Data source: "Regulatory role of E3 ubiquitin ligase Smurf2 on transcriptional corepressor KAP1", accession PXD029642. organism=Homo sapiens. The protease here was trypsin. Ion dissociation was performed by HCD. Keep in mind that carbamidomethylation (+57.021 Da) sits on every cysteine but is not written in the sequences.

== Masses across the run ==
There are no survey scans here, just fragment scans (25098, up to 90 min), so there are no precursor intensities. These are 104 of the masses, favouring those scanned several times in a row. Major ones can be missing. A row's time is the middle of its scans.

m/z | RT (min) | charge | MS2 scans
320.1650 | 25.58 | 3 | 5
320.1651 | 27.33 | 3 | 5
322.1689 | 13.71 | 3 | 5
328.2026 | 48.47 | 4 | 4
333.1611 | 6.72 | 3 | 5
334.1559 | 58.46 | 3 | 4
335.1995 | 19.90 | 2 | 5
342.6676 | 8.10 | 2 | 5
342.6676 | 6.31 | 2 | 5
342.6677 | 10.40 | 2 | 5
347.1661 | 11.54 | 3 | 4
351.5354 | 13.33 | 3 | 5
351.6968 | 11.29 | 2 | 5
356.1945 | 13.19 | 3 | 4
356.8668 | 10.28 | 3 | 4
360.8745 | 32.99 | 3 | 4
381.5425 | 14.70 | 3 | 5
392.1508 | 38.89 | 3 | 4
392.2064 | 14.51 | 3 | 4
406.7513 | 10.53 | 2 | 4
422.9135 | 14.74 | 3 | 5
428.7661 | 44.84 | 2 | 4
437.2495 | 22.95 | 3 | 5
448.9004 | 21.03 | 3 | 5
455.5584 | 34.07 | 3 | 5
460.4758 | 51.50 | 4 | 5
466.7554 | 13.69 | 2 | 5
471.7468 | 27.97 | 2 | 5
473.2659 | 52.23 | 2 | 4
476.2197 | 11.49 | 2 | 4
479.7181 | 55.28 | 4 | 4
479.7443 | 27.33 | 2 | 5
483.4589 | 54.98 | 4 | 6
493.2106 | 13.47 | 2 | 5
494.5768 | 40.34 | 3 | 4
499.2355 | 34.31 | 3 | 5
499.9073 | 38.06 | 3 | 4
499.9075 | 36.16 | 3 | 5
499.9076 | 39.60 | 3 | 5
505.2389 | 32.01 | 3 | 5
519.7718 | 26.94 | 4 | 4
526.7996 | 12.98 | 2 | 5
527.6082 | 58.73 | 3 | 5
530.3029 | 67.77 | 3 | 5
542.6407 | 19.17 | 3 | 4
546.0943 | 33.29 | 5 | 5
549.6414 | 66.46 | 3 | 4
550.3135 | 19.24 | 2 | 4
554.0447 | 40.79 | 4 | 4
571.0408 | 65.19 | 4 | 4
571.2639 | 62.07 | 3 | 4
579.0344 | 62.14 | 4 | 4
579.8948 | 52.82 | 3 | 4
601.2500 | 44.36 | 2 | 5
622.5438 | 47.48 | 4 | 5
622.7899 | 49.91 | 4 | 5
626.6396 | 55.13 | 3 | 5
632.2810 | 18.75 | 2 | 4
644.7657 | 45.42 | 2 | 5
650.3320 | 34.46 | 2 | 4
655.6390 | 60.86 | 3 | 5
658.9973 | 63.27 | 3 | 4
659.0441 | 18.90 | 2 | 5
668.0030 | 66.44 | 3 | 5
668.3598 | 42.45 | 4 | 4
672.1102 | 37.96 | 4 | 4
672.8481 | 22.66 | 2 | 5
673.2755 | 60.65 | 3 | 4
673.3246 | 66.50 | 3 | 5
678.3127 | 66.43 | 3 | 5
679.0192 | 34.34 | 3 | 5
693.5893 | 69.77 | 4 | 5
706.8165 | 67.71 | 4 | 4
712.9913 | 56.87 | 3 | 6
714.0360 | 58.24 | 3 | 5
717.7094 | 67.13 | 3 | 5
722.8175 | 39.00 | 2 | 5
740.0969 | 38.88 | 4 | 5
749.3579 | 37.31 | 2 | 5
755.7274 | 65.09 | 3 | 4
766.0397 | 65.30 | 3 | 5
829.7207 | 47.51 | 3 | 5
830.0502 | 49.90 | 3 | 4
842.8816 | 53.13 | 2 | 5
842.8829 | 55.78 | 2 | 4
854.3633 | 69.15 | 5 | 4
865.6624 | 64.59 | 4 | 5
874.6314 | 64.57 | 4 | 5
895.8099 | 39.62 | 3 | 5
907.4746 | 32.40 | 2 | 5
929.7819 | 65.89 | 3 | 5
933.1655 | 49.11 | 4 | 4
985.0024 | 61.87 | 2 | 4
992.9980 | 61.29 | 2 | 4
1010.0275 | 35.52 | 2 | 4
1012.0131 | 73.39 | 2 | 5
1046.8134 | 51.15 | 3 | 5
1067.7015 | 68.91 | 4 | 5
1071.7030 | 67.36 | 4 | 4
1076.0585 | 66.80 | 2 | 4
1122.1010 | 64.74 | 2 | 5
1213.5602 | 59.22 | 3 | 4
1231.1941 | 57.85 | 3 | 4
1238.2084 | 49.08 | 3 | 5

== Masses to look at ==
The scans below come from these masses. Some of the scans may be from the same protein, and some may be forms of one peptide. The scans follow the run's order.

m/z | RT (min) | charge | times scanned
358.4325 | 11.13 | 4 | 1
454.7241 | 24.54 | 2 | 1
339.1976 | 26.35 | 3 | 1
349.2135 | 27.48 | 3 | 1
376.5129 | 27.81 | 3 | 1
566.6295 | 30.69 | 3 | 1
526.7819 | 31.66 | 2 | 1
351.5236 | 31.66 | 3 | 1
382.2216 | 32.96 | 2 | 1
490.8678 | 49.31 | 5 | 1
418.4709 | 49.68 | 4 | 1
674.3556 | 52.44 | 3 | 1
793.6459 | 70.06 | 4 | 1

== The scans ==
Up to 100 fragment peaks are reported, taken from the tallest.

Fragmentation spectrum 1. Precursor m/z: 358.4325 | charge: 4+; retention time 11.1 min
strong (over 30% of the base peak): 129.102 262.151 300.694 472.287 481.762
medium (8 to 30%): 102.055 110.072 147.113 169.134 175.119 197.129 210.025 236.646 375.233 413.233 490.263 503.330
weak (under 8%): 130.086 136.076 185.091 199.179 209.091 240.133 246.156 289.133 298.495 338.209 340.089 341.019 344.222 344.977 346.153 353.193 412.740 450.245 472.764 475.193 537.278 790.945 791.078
Likeliest peptide: KCGENQNKPLSR
How sure: 90%
Alternatives: n/a
Source protein: Zinc finger protein 484 (ZNF484, Q5JVG2)
Fragment assignments: imm E = 102.055 | y1 = 175.119 | y4^2+ = 236.646 | y2 = 262.151 | b2 = 289.133 | y5^2+ = 300.694 | b3 = 346.153 | y3 = 375.233 | y7-H2O^2+ = 412.740 | y7-NH3^2+ = 413.233 | y4 = 472.287 | b4 = 475.193

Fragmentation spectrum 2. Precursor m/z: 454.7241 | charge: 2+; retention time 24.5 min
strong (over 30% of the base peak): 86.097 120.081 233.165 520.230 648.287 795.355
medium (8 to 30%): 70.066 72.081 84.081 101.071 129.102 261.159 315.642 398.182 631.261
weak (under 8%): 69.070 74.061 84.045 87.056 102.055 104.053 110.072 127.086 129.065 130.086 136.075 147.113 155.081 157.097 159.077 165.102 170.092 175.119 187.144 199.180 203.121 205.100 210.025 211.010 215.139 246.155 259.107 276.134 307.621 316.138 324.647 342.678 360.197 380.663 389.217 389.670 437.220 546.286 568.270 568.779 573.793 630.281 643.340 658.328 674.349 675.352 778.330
Likeliest peptide: IFQCNAR
How sure: 99%
Alternatives: n/a
Source protein: Zinc finger protein 721 (ZNF721, Q8TF20)
Fragment assignments: imm Q-NH3 = 84.045 | imm L/I = 86.097 | imm N = 87.056 | imm Q = 101.071 | imm F = 120.081 | y1 = 175.119 | a2 = 233.165 | y2 = 246.155 | b2 = 261.159 | FQ internal = 276.134 | y5-NH3^2+ = 316.138 | y5^2+ = 324.647 | y3 = 360.197 | b3 = 389.217 | y6-NH3^2+ = 389.670 | y6^2+ = 398.182 | y4 = 520.230 | y5-NH3 = 631.261 | y5 = 648.287 | y6-NH3 = 778.330 | y6 = 795.355

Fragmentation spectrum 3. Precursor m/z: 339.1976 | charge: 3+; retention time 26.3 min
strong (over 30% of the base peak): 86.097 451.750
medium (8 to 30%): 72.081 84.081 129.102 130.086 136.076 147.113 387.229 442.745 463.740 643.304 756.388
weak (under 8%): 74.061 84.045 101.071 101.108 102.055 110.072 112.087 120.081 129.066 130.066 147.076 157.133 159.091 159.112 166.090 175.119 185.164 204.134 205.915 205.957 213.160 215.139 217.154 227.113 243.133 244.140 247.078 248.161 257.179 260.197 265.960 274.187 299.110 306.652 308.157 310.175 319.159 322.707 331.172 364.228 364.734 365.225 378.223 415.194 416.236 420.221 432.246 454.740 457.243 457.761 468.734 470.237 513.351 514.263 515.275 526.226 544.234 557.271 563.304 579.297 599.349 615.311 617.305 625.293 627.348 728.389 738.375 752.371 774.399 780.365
Likeliest peptide: LEEREVLK
How sure: 95%
Alternatives: n/a
Source protein: Bifunctional methylenetetrahydrofolate dehydrogenase/cyclohydrolase, mitochondrial (MTHFD2, P13995)
Fragment assignments: imm V = 72.081 | y1^2+ = 74.061 | imm E-H2O = 84.045 | imm K-NH3 = 84.081 | imm L/I = 86.097 | imm K = 101.108 | imm E = 102.055 | imm R-NH3 = 112.087 | y1-H2O = 129.102 | y1-NH3 = 130.086 | y1 = 147.113 | VL-CO internal = 185.164 | VL internal = 213.160 | a2 = 215.139 | b2 = 243.133 | y2 = 260.197 | y5^2+ = 322.707 | y6-H2O^2+ = 378.223 | y6^2+ = 387.229 | EER internal = 415.194 | y7-H2O^2+ = 442.745 | y7^2+ = 451.750 | EREV internal = 514.263 | EERE internal = 544.234 | a6 = 728.389 | b6-H2O = 738.375 | b6 = 756.388

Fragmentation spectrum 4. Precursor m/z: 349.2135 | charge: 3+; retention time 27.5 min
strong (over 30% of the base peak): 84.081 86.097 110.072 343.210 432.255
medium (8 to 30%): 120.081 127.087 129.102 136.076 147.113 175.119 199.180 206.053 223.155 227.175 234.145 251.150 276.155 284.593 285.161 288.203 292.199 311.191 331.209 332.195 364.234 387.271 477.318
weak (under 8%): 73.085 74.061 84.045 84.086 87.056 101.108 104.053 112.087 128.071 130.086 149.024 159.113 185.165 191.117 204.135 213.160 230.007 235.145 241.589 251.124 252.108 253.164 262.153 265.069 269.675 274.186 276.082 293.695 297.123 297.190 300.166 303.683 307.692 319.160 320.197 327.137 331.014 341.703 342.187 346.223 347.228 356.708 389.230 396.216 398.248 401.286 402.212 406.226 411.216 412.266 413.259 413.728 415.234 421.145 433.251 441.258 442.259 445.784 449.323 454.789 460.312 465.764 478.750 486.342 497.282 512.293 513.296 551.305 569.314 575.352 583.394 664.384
Likeliest peptide: HLLIHTGVR
How sure: 99%
Alternatives: n/a
Source protein: Zinc finger and BTB domain-containing protein 10 (ZBTB10, Q96DT7)
Fragment assignments: imm T = 74.061 | imm L/I = 86.097 | imm H = 110.072 | imm R-NH3 = 112.087 | y1 = 175.119 | LL-CO internal = 199.180 | a2 = 223.155 | LL internal = 227.175 | b2 = 251.150 | y2 = 274.186 | y5-H2O^2+ = 276.155 | y5^2+ = 285.161 | b5^2+ = 307.692 | y3 = 331.209 | y6^2+ = 341.703 | p-H2O^3+ = 343.210 | b3-H2O = 346.223 | b3 = 364.234 | y7^2+ = 398.248 | y4-NH3 = 415.234 | y4 = 432.255 | y8-H2O^2+ = 445.784 | a4 = 449.323 | y8^2+ = 454.789 | b4 = 477.318 | y5-H2O = 551.305 | y5 = 569.314 | y6-H2O = 664.384

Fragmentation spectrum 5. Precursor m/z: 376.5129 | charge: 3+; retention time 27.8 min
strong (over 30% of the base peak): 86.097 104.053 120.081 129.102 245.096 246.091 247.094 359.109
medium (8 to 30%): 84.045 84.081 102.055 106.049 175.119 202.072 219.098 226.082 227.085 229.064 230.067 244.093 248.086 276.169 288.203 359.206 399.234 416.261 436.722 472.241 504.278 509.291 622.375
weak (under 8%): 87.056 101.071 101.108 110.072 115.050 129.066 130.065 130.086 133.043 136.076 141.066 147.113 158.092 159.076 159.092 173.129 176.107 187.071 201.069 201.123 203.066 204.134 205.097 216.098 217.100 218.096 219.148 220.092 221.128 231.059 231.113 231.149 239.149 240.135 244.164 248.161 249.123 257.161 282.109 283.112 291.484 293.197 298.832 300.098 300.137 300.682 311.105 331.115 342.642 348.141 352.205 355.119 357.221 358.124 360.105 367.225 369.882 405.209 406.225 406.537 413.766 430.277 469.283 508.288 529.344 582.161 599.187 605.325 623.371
Likeliest peptide: CGHEDLQLR
How sure: 90%
Alternatives: n/a
Source protein: Zinc finger protein 430 (ZNF430, Q9H8G1)
Fragment assignments: imm E-H2O = 84.045 | imm L/I = 86.097 | imm Q = 101.071 | imm E = 102.055 | imm H = 110.072 | a1 = 133.043 | y1-NH3 = 158.092 | y1 = 175.119 | y2 = 288.203 | b5^2+ = 300.098 | b3 = 355.119 | y3-NH3 = 399.234 | y3 = 416.261 | y4 = 529.344 | b5 = 599.187

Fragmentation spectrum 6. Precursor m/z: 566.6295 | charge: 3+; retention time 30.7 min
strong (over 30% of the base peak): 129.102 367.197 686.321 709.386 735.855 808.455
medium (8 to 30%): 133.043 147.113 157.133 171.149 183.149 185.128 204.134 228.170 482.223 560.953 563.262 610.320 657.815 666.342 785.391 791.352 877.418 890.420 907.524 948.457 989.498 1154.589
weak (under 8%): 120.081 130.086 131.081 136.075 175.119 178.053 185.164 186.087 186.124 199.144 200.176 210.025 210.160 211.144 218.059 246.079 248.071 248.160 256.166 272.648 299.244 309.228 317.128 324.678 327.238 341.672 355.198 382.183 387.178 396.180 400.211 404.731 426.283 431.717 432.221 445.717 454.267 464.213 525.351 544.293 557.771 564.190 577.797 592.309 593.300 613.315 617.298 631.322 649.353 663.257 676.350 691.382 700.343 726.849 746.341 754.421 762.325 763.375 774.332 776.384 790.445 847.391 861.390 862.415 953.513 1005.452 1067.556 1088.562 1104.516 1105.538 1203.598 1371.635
Likeliest peptide: KVVGCSCVVVKDYGK
How sure: 99%
Alternatives: n/a
Source protein: Small ribosomal subunit protein eS12 (RPS12, P25398)
Fragment assignments: y1-H2O = 129.102 | y1-NH3 = 130.086 | imm C(cam) = 133.043 | imm Y = 136.075 | y1 = 147.113 | VV-CO internal = 171.149 | y2-H2O = 186.124 | VV internal = 199.144 | a2 = 200.176 | y2 = 204.134 | b2-H2O = 210.160 | b2-NH3 = 211.144 | GC internal = 218.059 | b2 = 228.170 | CS internal = 248.071 | VVG internal = 256.166 | b5^2+ = 272.648 | a3 = 299.244 | b3-H2O = 309.228 | VGC internal = 317.128 | b3 = 327.238 | y6^2+ = 355.198 | y3 = 367.197 | b7-H2O^2+ = 387.178 | b7^2+ = 396.180 | y7^2+ = 404.731 | b8^2+ = 445.717 | y8^2+ = 454.267 | y4-H2O = 464.213 | y4 = 482.223 | b5 = 544.293 | p-NH3^3+ = 560.953 | y10^2+ = 577.797 | y5-H2O = 592.309 | y5 = 610.320 | b6-H2O = 613.315 | b6 = 631.322 | y11^2+ = 657.815 | b12^2+ = 666.342 | y12^2+ = 686.321 | y6-H2O = 691.382 | y6 = 709.386 | y13-H2O^2+ = 726.849 | y13^2+ = 735.855 | b7-NH3 = 774.332 | b14^2+ = 776.384 | y14^2+ = 785.391 | y7-H2O = 790.445 | b7 = 791.352 | y7 = 808.455 | b8 = 890.420 | y8 = 907.524 | b9 = 989.498 | y9 = 1067.556 | b10 = 1088.562 | y10 = 1154.589 | y12 = 1371.635

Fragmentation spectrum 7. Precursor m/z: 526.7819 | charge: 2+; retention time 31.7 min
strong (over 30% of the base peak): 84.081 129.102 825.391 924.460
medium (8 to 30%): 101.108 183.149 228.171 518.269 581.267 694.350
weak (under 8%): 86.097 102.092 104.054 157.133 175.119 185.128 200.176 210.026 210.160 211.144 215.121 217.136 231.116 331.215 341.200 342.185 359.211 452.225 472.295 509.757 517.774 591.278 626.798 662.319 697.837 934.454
Likeliest peptide: KVMLENYR
How sure: 99%
Alternatives: n/a
Source protein: Zinc finger protein 430 (ZNF430, Q9H8G1) (or a close relative)
Fragment assignments: imm K-NH3 = 84.081 | imm L/I = 86.097 | a1 = 101.108 | imm M = 104.054 | y1 = 175.119 | a2 = 200.176 | b2-H2O = 210.160 | b2-NH3 = 211.144 | b2 = 228.171 | VM internal = 231.116 | a3 = 331.215 | b3-H2O = 341.200 | b3-NH3 = 342.185 | b3 = 359.211 | y3 = 452.225 | b4 = 472.295 | p-H2O^2+ = 517.774 | p-NH3^2+ = 518.269 | y4 = 581.267 | y5 = 694.350 | y6 = 825.391 | y7 = 924.460

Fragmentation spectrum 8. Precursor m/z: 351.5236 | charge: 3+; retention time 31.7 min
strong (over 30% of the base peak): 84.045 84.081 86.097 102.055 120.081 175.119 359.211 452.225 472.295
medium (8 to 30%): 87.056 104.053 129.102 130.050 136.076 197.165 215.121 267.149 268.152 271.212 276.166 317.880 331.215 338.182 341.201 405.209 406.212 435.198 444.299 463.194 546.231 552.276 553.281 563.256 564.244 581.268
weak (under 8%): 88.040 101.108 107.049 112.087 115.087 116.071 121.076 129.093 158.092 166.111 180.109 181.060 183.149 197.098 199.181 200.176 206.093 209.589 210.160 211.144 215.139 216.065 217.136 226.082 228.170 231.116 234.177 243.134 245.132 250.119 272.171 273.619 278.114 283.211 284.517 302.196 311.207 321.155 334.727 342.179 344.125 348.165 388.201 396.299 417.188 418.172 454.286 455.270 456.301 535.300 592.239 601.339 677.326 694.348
The same neutral mass as scan 7, at another charge and at about the same time. Recurring here: that scan's b2, b3, b4, y1, y3, y4 and y5.
Likeliest peptide: KVMLENYR
How sure: 99%
Alternatives: n/a
Source protein: Zinc finger protein 430 (ZNF430, Q9H8G1) (or a close relative)
Fragment assignments: imm E-H2O = 84.045 | imm K-NH3 = 84.081 | imm L/I = 86.097 | imm N = 87.056 | a1 = 101.108 | imm E = 102.055 | imm M = 104.053 | imm R-NH3 = 112.087 | imm Y = 136.076 | y1-NH3 = 158.092 | y1 = 175.119 | b3^2+ = 180.109 | a2 = 200.176 | b2-H2O = 210.160 | b2-NH3 = 211.144 | LE-CO internal = 215.139 | ML-CO internal = 217.136 | b2 = 228.170 | VM internal = 231.116 | LE internal = 243.134 | ML internal = 245.132 | NY-CO internal = 250.119 | NY internal = 278.114 | y2-NH3 = 321.155 | a3 = 331.215 | y2 = 338.182 | b3-H2O = 341.201 | b3 = 359.211 | y3-NH3 = 435.198 | a4 = 444.299 | y3 = 452.225 | b4-H2O = 454.286 | b4-NH3 = 455.270 | b4 = 472.295 | y4-H2O = 563.256 | y4-NH3 = 564.244 | y4 = 581.268 | b5 = 601.339 | y5-NH3 = 677.326 | y5 = 694.348

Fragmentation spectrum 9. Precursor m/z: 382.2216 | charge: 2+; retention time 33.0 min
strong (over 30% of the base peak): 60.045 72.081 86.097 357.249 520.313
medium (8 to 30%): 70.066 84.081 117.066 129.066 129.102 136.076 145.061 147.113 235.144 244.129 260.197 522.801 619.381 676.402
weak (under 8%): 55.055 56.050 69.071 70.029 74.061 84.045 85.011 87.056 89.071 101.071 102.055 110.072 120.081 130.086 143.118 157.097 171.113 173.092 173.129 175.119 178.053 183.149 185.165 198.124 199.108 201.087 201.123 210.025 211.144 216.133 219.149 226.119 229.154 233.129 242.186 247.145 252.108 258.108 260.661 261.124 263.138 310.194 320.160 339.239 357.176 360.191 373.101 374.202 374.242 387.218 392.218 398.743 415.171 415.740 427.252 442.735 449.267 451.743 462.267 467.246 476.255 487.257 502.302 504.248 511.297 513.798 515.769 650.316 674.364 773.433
Likeliest peptide: SGVYPLK
How sure: 99%
Alternatives: n/a
Source protein: Zinc finger protein 430 (ZNF430, Q9H8G1)
Fragment assignments: a1 = 60.045 | imm P = 70.066 | imm V = 72.081 | imm K-NH3 = 84.081 | imm L/I = 86.097 | a2 = 117.066 | y1-H2O = 129.102 | y1-NH3 = 130.086 | imm Y = 136.076 | b2 = 145.061 | y1 = 147.113 | GV internal = 157.097 | PL-CO internal = 183.149 | PL internal = 211.144 | a3 = 216.133 | b3-H2O = 226.119 | YP-CO internal = 233.129 | VY-CO internal = 235.144 | y2-H2O = 242.186 | b3 = 244.129 | y2 = 260.197 | y4^2+ = 260.661 | YP internal = 261.124 | VY internal = 263.138 | y5^2+ = 310.194 | GVY internal = 320.160 | y3-H2O = 339.239 | y3 = 357.249 | VYP internal = 360.191 | y4-H2O = 502.302 | b5 = 504.248 | y4 = 520.313 | y5 = 619.381 | y6 = 676.402

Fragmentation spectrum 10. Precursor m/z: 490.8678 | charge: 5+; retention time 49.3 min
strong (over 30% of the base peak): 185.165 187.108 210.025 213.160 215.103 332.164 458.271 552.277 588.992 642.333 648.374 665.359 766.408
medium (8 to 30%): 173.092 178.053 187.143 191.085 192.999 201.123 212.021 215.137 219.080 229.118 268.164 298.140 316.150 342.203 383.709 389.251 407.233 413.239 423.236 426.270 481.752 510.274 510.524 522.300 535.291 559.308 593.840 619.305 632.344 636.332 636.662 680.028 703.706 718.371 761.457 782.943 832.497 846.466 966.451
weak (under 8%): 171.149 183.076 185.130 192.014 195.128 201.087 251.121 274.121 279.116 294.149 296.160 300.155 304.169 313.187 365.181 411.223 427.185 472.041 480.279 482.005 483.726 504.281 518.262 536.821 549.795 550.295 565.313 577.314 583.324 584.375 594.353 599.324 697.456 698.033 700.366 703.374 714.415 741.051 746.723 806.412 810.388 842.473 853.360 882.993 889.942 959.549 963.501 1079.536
Likeliest peptide: LVEALCAEHQINLIKVDDNKK
How sure: 99%
Alternatives: n/a
Source protein: Small ribosomal subunit protein eS12 (RPS12, P25398)
Fragment assignments: a2 = 185.165 | y3^2+ = 195.128 | b2 = 213.160 | VEA internal = 300.155 | b3 = 342.203 | y3 = 389.251 | b4 = 413.239 | y8^2+ = 480.279 | y4 = 504.281 | y13^3+ = 522.300 | y9^2+ = 536.821 | y14^3+ = 565.313 | y15^3+ = 588.992 | y10^2+ = 593.840 | y5 = 619.305 | y16^3+ = 642.333 | y17^3+ = 680.028 | y6-H2O = 700.366 | y18^3+ = 703.706 | y12^2+ = 714.415 | y6 = 718.371 | y19^3+ = 746.723 | y13^2+ = 782.943 | y7 = 846.466 | y15^2+ = 882.993 | y8 = 959.549
Probably mixed in: M(+15.99)AILQIM(+15.99)K/2 at m/z 490.27, with b2 = 219.080 | y2 = 294.149 | b3 = 332.164 | y3 = 407.233 | y4 = 535.291 | y5 = 648.374 | y6 = 761.457 | y7 = 832.497

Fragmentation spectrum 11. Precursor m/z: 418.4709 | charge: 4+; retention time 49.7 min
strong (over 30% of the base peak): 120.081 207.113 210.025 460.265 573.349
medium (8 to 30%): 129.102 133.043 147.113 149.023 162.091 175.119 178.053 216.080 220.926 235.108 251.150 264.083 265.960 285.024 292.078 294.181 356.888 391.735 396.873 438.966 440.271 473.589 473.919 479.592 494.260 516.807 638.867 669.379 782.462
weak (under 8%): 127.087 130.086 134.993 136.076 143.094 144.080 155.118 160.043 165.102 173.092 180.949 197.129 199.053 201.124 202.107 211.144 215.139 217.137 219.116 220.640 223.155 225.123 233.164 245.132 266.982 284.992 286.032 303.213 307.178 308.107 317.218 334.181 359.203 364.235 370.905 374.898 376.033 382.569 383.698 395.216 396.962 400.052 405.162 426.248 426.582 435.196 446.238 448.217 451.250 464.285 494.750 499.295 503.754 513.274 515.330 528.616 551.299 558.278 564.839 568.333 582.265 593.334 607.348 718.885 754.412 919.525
Likeliest peptide: SFCMLLHLTQHKR
How sure: 99%
Alternatives: n/a
Source protein: Zinc finger protein 430 (ZNF430, Q9H8G1) (or a close relative)
Fragment assignments: imm F = 120.081 | imm C(cam) = 133.043 | y1 = 175.119 | LT-H2O internal = 197.129 | a2 = 207.113 | LT internal = 215.139 | ML-CO internal = 217.137 | y3^2+ = 220.640 | LH-CO internal = 223.155 | b2 = 235.108 | ML internal = 245.132 | LH internal = 251.150 | CM-CO internal = 264.083 | CM internal = 292.078 | y2 = 303.213 | y7^3+ = 307.178 | FC internal = 308.107 | LLH internal = 364.235 | y9^3+ = 382.569 | y6^2+ = 391.735 | CML internal = 405.162 | y10^3+ = 426.248 | y10^3+ isotope = 426.582 | y3 = 440.271 | y7^2+ = 460.265 | y11^3+ = 479.592 | y8^2+ = 516.807 | y12^3+ = 528.616 | y9-NH3^2+ = 564.839 | y4 = 568.333 | y9^2+ = 573.349 | y10^2+ = 638.867 | y5 = 669.379 | y11^2+ = 718.885 | y6 = 782.462 | y7 = 919.525

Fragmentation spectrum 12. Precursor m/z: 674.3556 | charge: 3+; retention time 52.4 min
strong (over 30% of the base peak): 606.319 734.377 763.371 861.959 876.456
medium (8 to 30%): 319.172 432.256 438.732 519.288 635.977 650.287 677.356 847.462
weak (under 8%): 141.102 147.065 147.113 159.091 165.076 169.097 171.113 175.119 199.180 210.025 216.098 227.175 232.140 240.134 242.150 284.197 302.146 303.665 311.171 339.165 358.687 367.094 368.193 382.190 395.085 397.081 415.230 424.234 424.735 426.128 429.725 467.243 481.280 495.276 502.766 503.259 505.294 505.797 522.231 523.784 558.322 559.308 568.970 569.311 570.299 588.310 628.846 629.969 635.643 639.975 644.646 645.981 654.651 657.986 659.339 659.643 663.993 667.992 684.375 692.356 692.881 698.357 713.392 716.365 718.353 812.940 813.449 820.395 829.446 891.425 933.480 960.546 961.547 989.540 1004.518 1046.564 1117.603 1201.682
Likeliest peptide: no peptide assigned

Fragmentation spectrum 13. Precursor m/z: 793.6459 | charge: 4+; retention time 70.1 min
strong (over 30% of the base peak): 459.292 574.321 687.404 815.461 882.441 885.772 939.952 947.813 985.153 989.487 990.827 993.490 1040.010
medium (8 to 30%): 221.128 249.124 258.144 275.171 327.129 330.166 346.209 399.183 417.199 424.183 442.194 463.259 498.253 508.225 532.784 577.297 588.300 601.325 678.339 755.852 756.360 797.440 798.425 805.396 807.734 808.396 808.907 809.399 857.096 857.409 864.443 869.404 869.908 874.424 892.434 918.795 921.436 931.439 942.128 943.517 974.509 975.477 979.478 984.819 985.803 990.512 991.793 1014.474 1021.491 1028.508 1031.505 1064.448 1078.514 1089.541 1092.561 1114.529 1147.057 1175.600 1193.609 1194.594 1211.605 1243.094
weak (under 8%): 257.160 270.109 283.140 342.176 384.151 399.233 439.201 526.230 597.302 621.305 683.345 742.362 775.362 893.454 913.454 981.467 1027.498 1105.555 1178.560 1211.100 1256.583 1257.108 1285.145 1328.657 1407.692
Likeliest peptide: SLESVSFKDVTVDFSRDEWQQLDLAQK via the M+1 peak
How sure: 99%
Alternatives: n/a
Source protein: Zinc finger protein 484 (ZNF484, Q5JVG2)
Fragment assignments: y2-H2O = 257.160 | y2-NH3 = 258.144 | y2 = 275.171 | b3 = 330.166 | y3 = 346.209 | b4-H2O = 399.183 | y7-H2O^2+ = 399.233 | b4 = 417.199 | y4 = 459.292 | y8-H2O^2+ = 463.259 | b5-H2O = 498.253 | y5 = 574.321 | b11-H2O^2+ = 588.300 | b11^2+ = 597.302 | y10-NH3^2+ = 621.305 | y11-H2O^2+ = 678.339 | y6 = 687.404 | y7-H2O = 797.440 | y7-NH3 = 798.425 | y20^3+ = 807.734 | y13^2+ = 808.907 | y7 = 815.461 | y14^2+ = 882.441 | y22^3+ = 885.772 | y23^3+ = 918.795 | y15-NH3^2+ = 931.439 | y15^2+ = 939.952 | y8 = 943.517 | y24^3+ = 947.813 | b9-H2O = 975.477 | y16^2+ = 989.487 | y25^3+ = 990.827 | b9 = 993.490 | b18^2+ = 1021.491 | y26^3+ = 1028.508 | y17-NH3^2+ = 1031.505 | y17^2+ = 1040.010 | y18^2+ = 1089.541 | b10 = 1092.561 | b19^2+ = 1114.529 | y19^2+ = 1147.057 | b11-H2O = 1175.600 | b20^2+ = 1178.560 | b11 = 1193.609 | y20^2+ = 1211.100 | y20^2+ isotope = 1211.605 | b13 = 1407.692

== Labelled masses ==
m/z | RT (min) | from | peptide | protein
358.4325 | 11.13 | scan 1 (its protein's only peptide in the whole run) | KCGENQNKPLSR | ZNF484 (rests on one peptide)
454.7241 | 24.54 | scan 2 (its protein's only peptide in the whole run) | IFQCNAR | ZNF721 (rests on one peptide)
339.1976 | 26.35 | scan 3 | LEEREVLK | MTHFD2
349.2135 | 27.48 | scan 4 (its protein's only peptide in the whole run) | HLLIHTGVR | ZBTB10 (rests on one peptide)
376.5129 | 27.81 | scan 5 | CGHEDLQLR | ZNF430
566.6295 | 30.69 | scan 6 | KVVGCSCVVVKDYGK | RPS12
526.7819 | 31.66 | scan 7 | KVMLENYR | ZNF430 (or a close relative)
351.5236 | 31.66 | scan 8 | KVMLENYR | ZNF430 (or a close relative)
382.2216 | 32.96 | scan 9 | SGVYPLK | ZNF430
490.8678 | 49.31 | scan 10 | LVEALCAEHQINLIKVDDNKK | RPS12
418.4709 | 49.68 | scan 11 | SFCMLLHLTQHKR | ZNF430 (or a close relative)
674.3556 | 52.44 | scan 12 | unknown | -
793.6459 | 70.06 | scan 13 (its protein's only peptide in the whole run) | SLESVSFKDVTVDFSRDEWQQLDLAQK via the M+1 peak | ZNF484 (rests on one peptide)

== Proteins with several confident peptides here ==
- Scans 1 and 13: 2 peptides of Zinc finger protein 484 (ZNF484, Q5JVG2). These scans cover residues 4-30 and 127-138 of its 852 residues.
- Scans 5, 7, 8, 9 and 11: 4 peptides of Zinc finger protein 430 (ZNF430, Q9H8G1). These scans cover residues 6-12, 62-69, 138-146 and 213-225 of its 570 residues. 2 of the peptides could also come from a close relative.
- Scans 6 and 10: 2 peptides of Small ribosomal subunit protein eS12 (RPS12, P25398). These scans cover residues 64-84 and 102-116 of its 132 residues.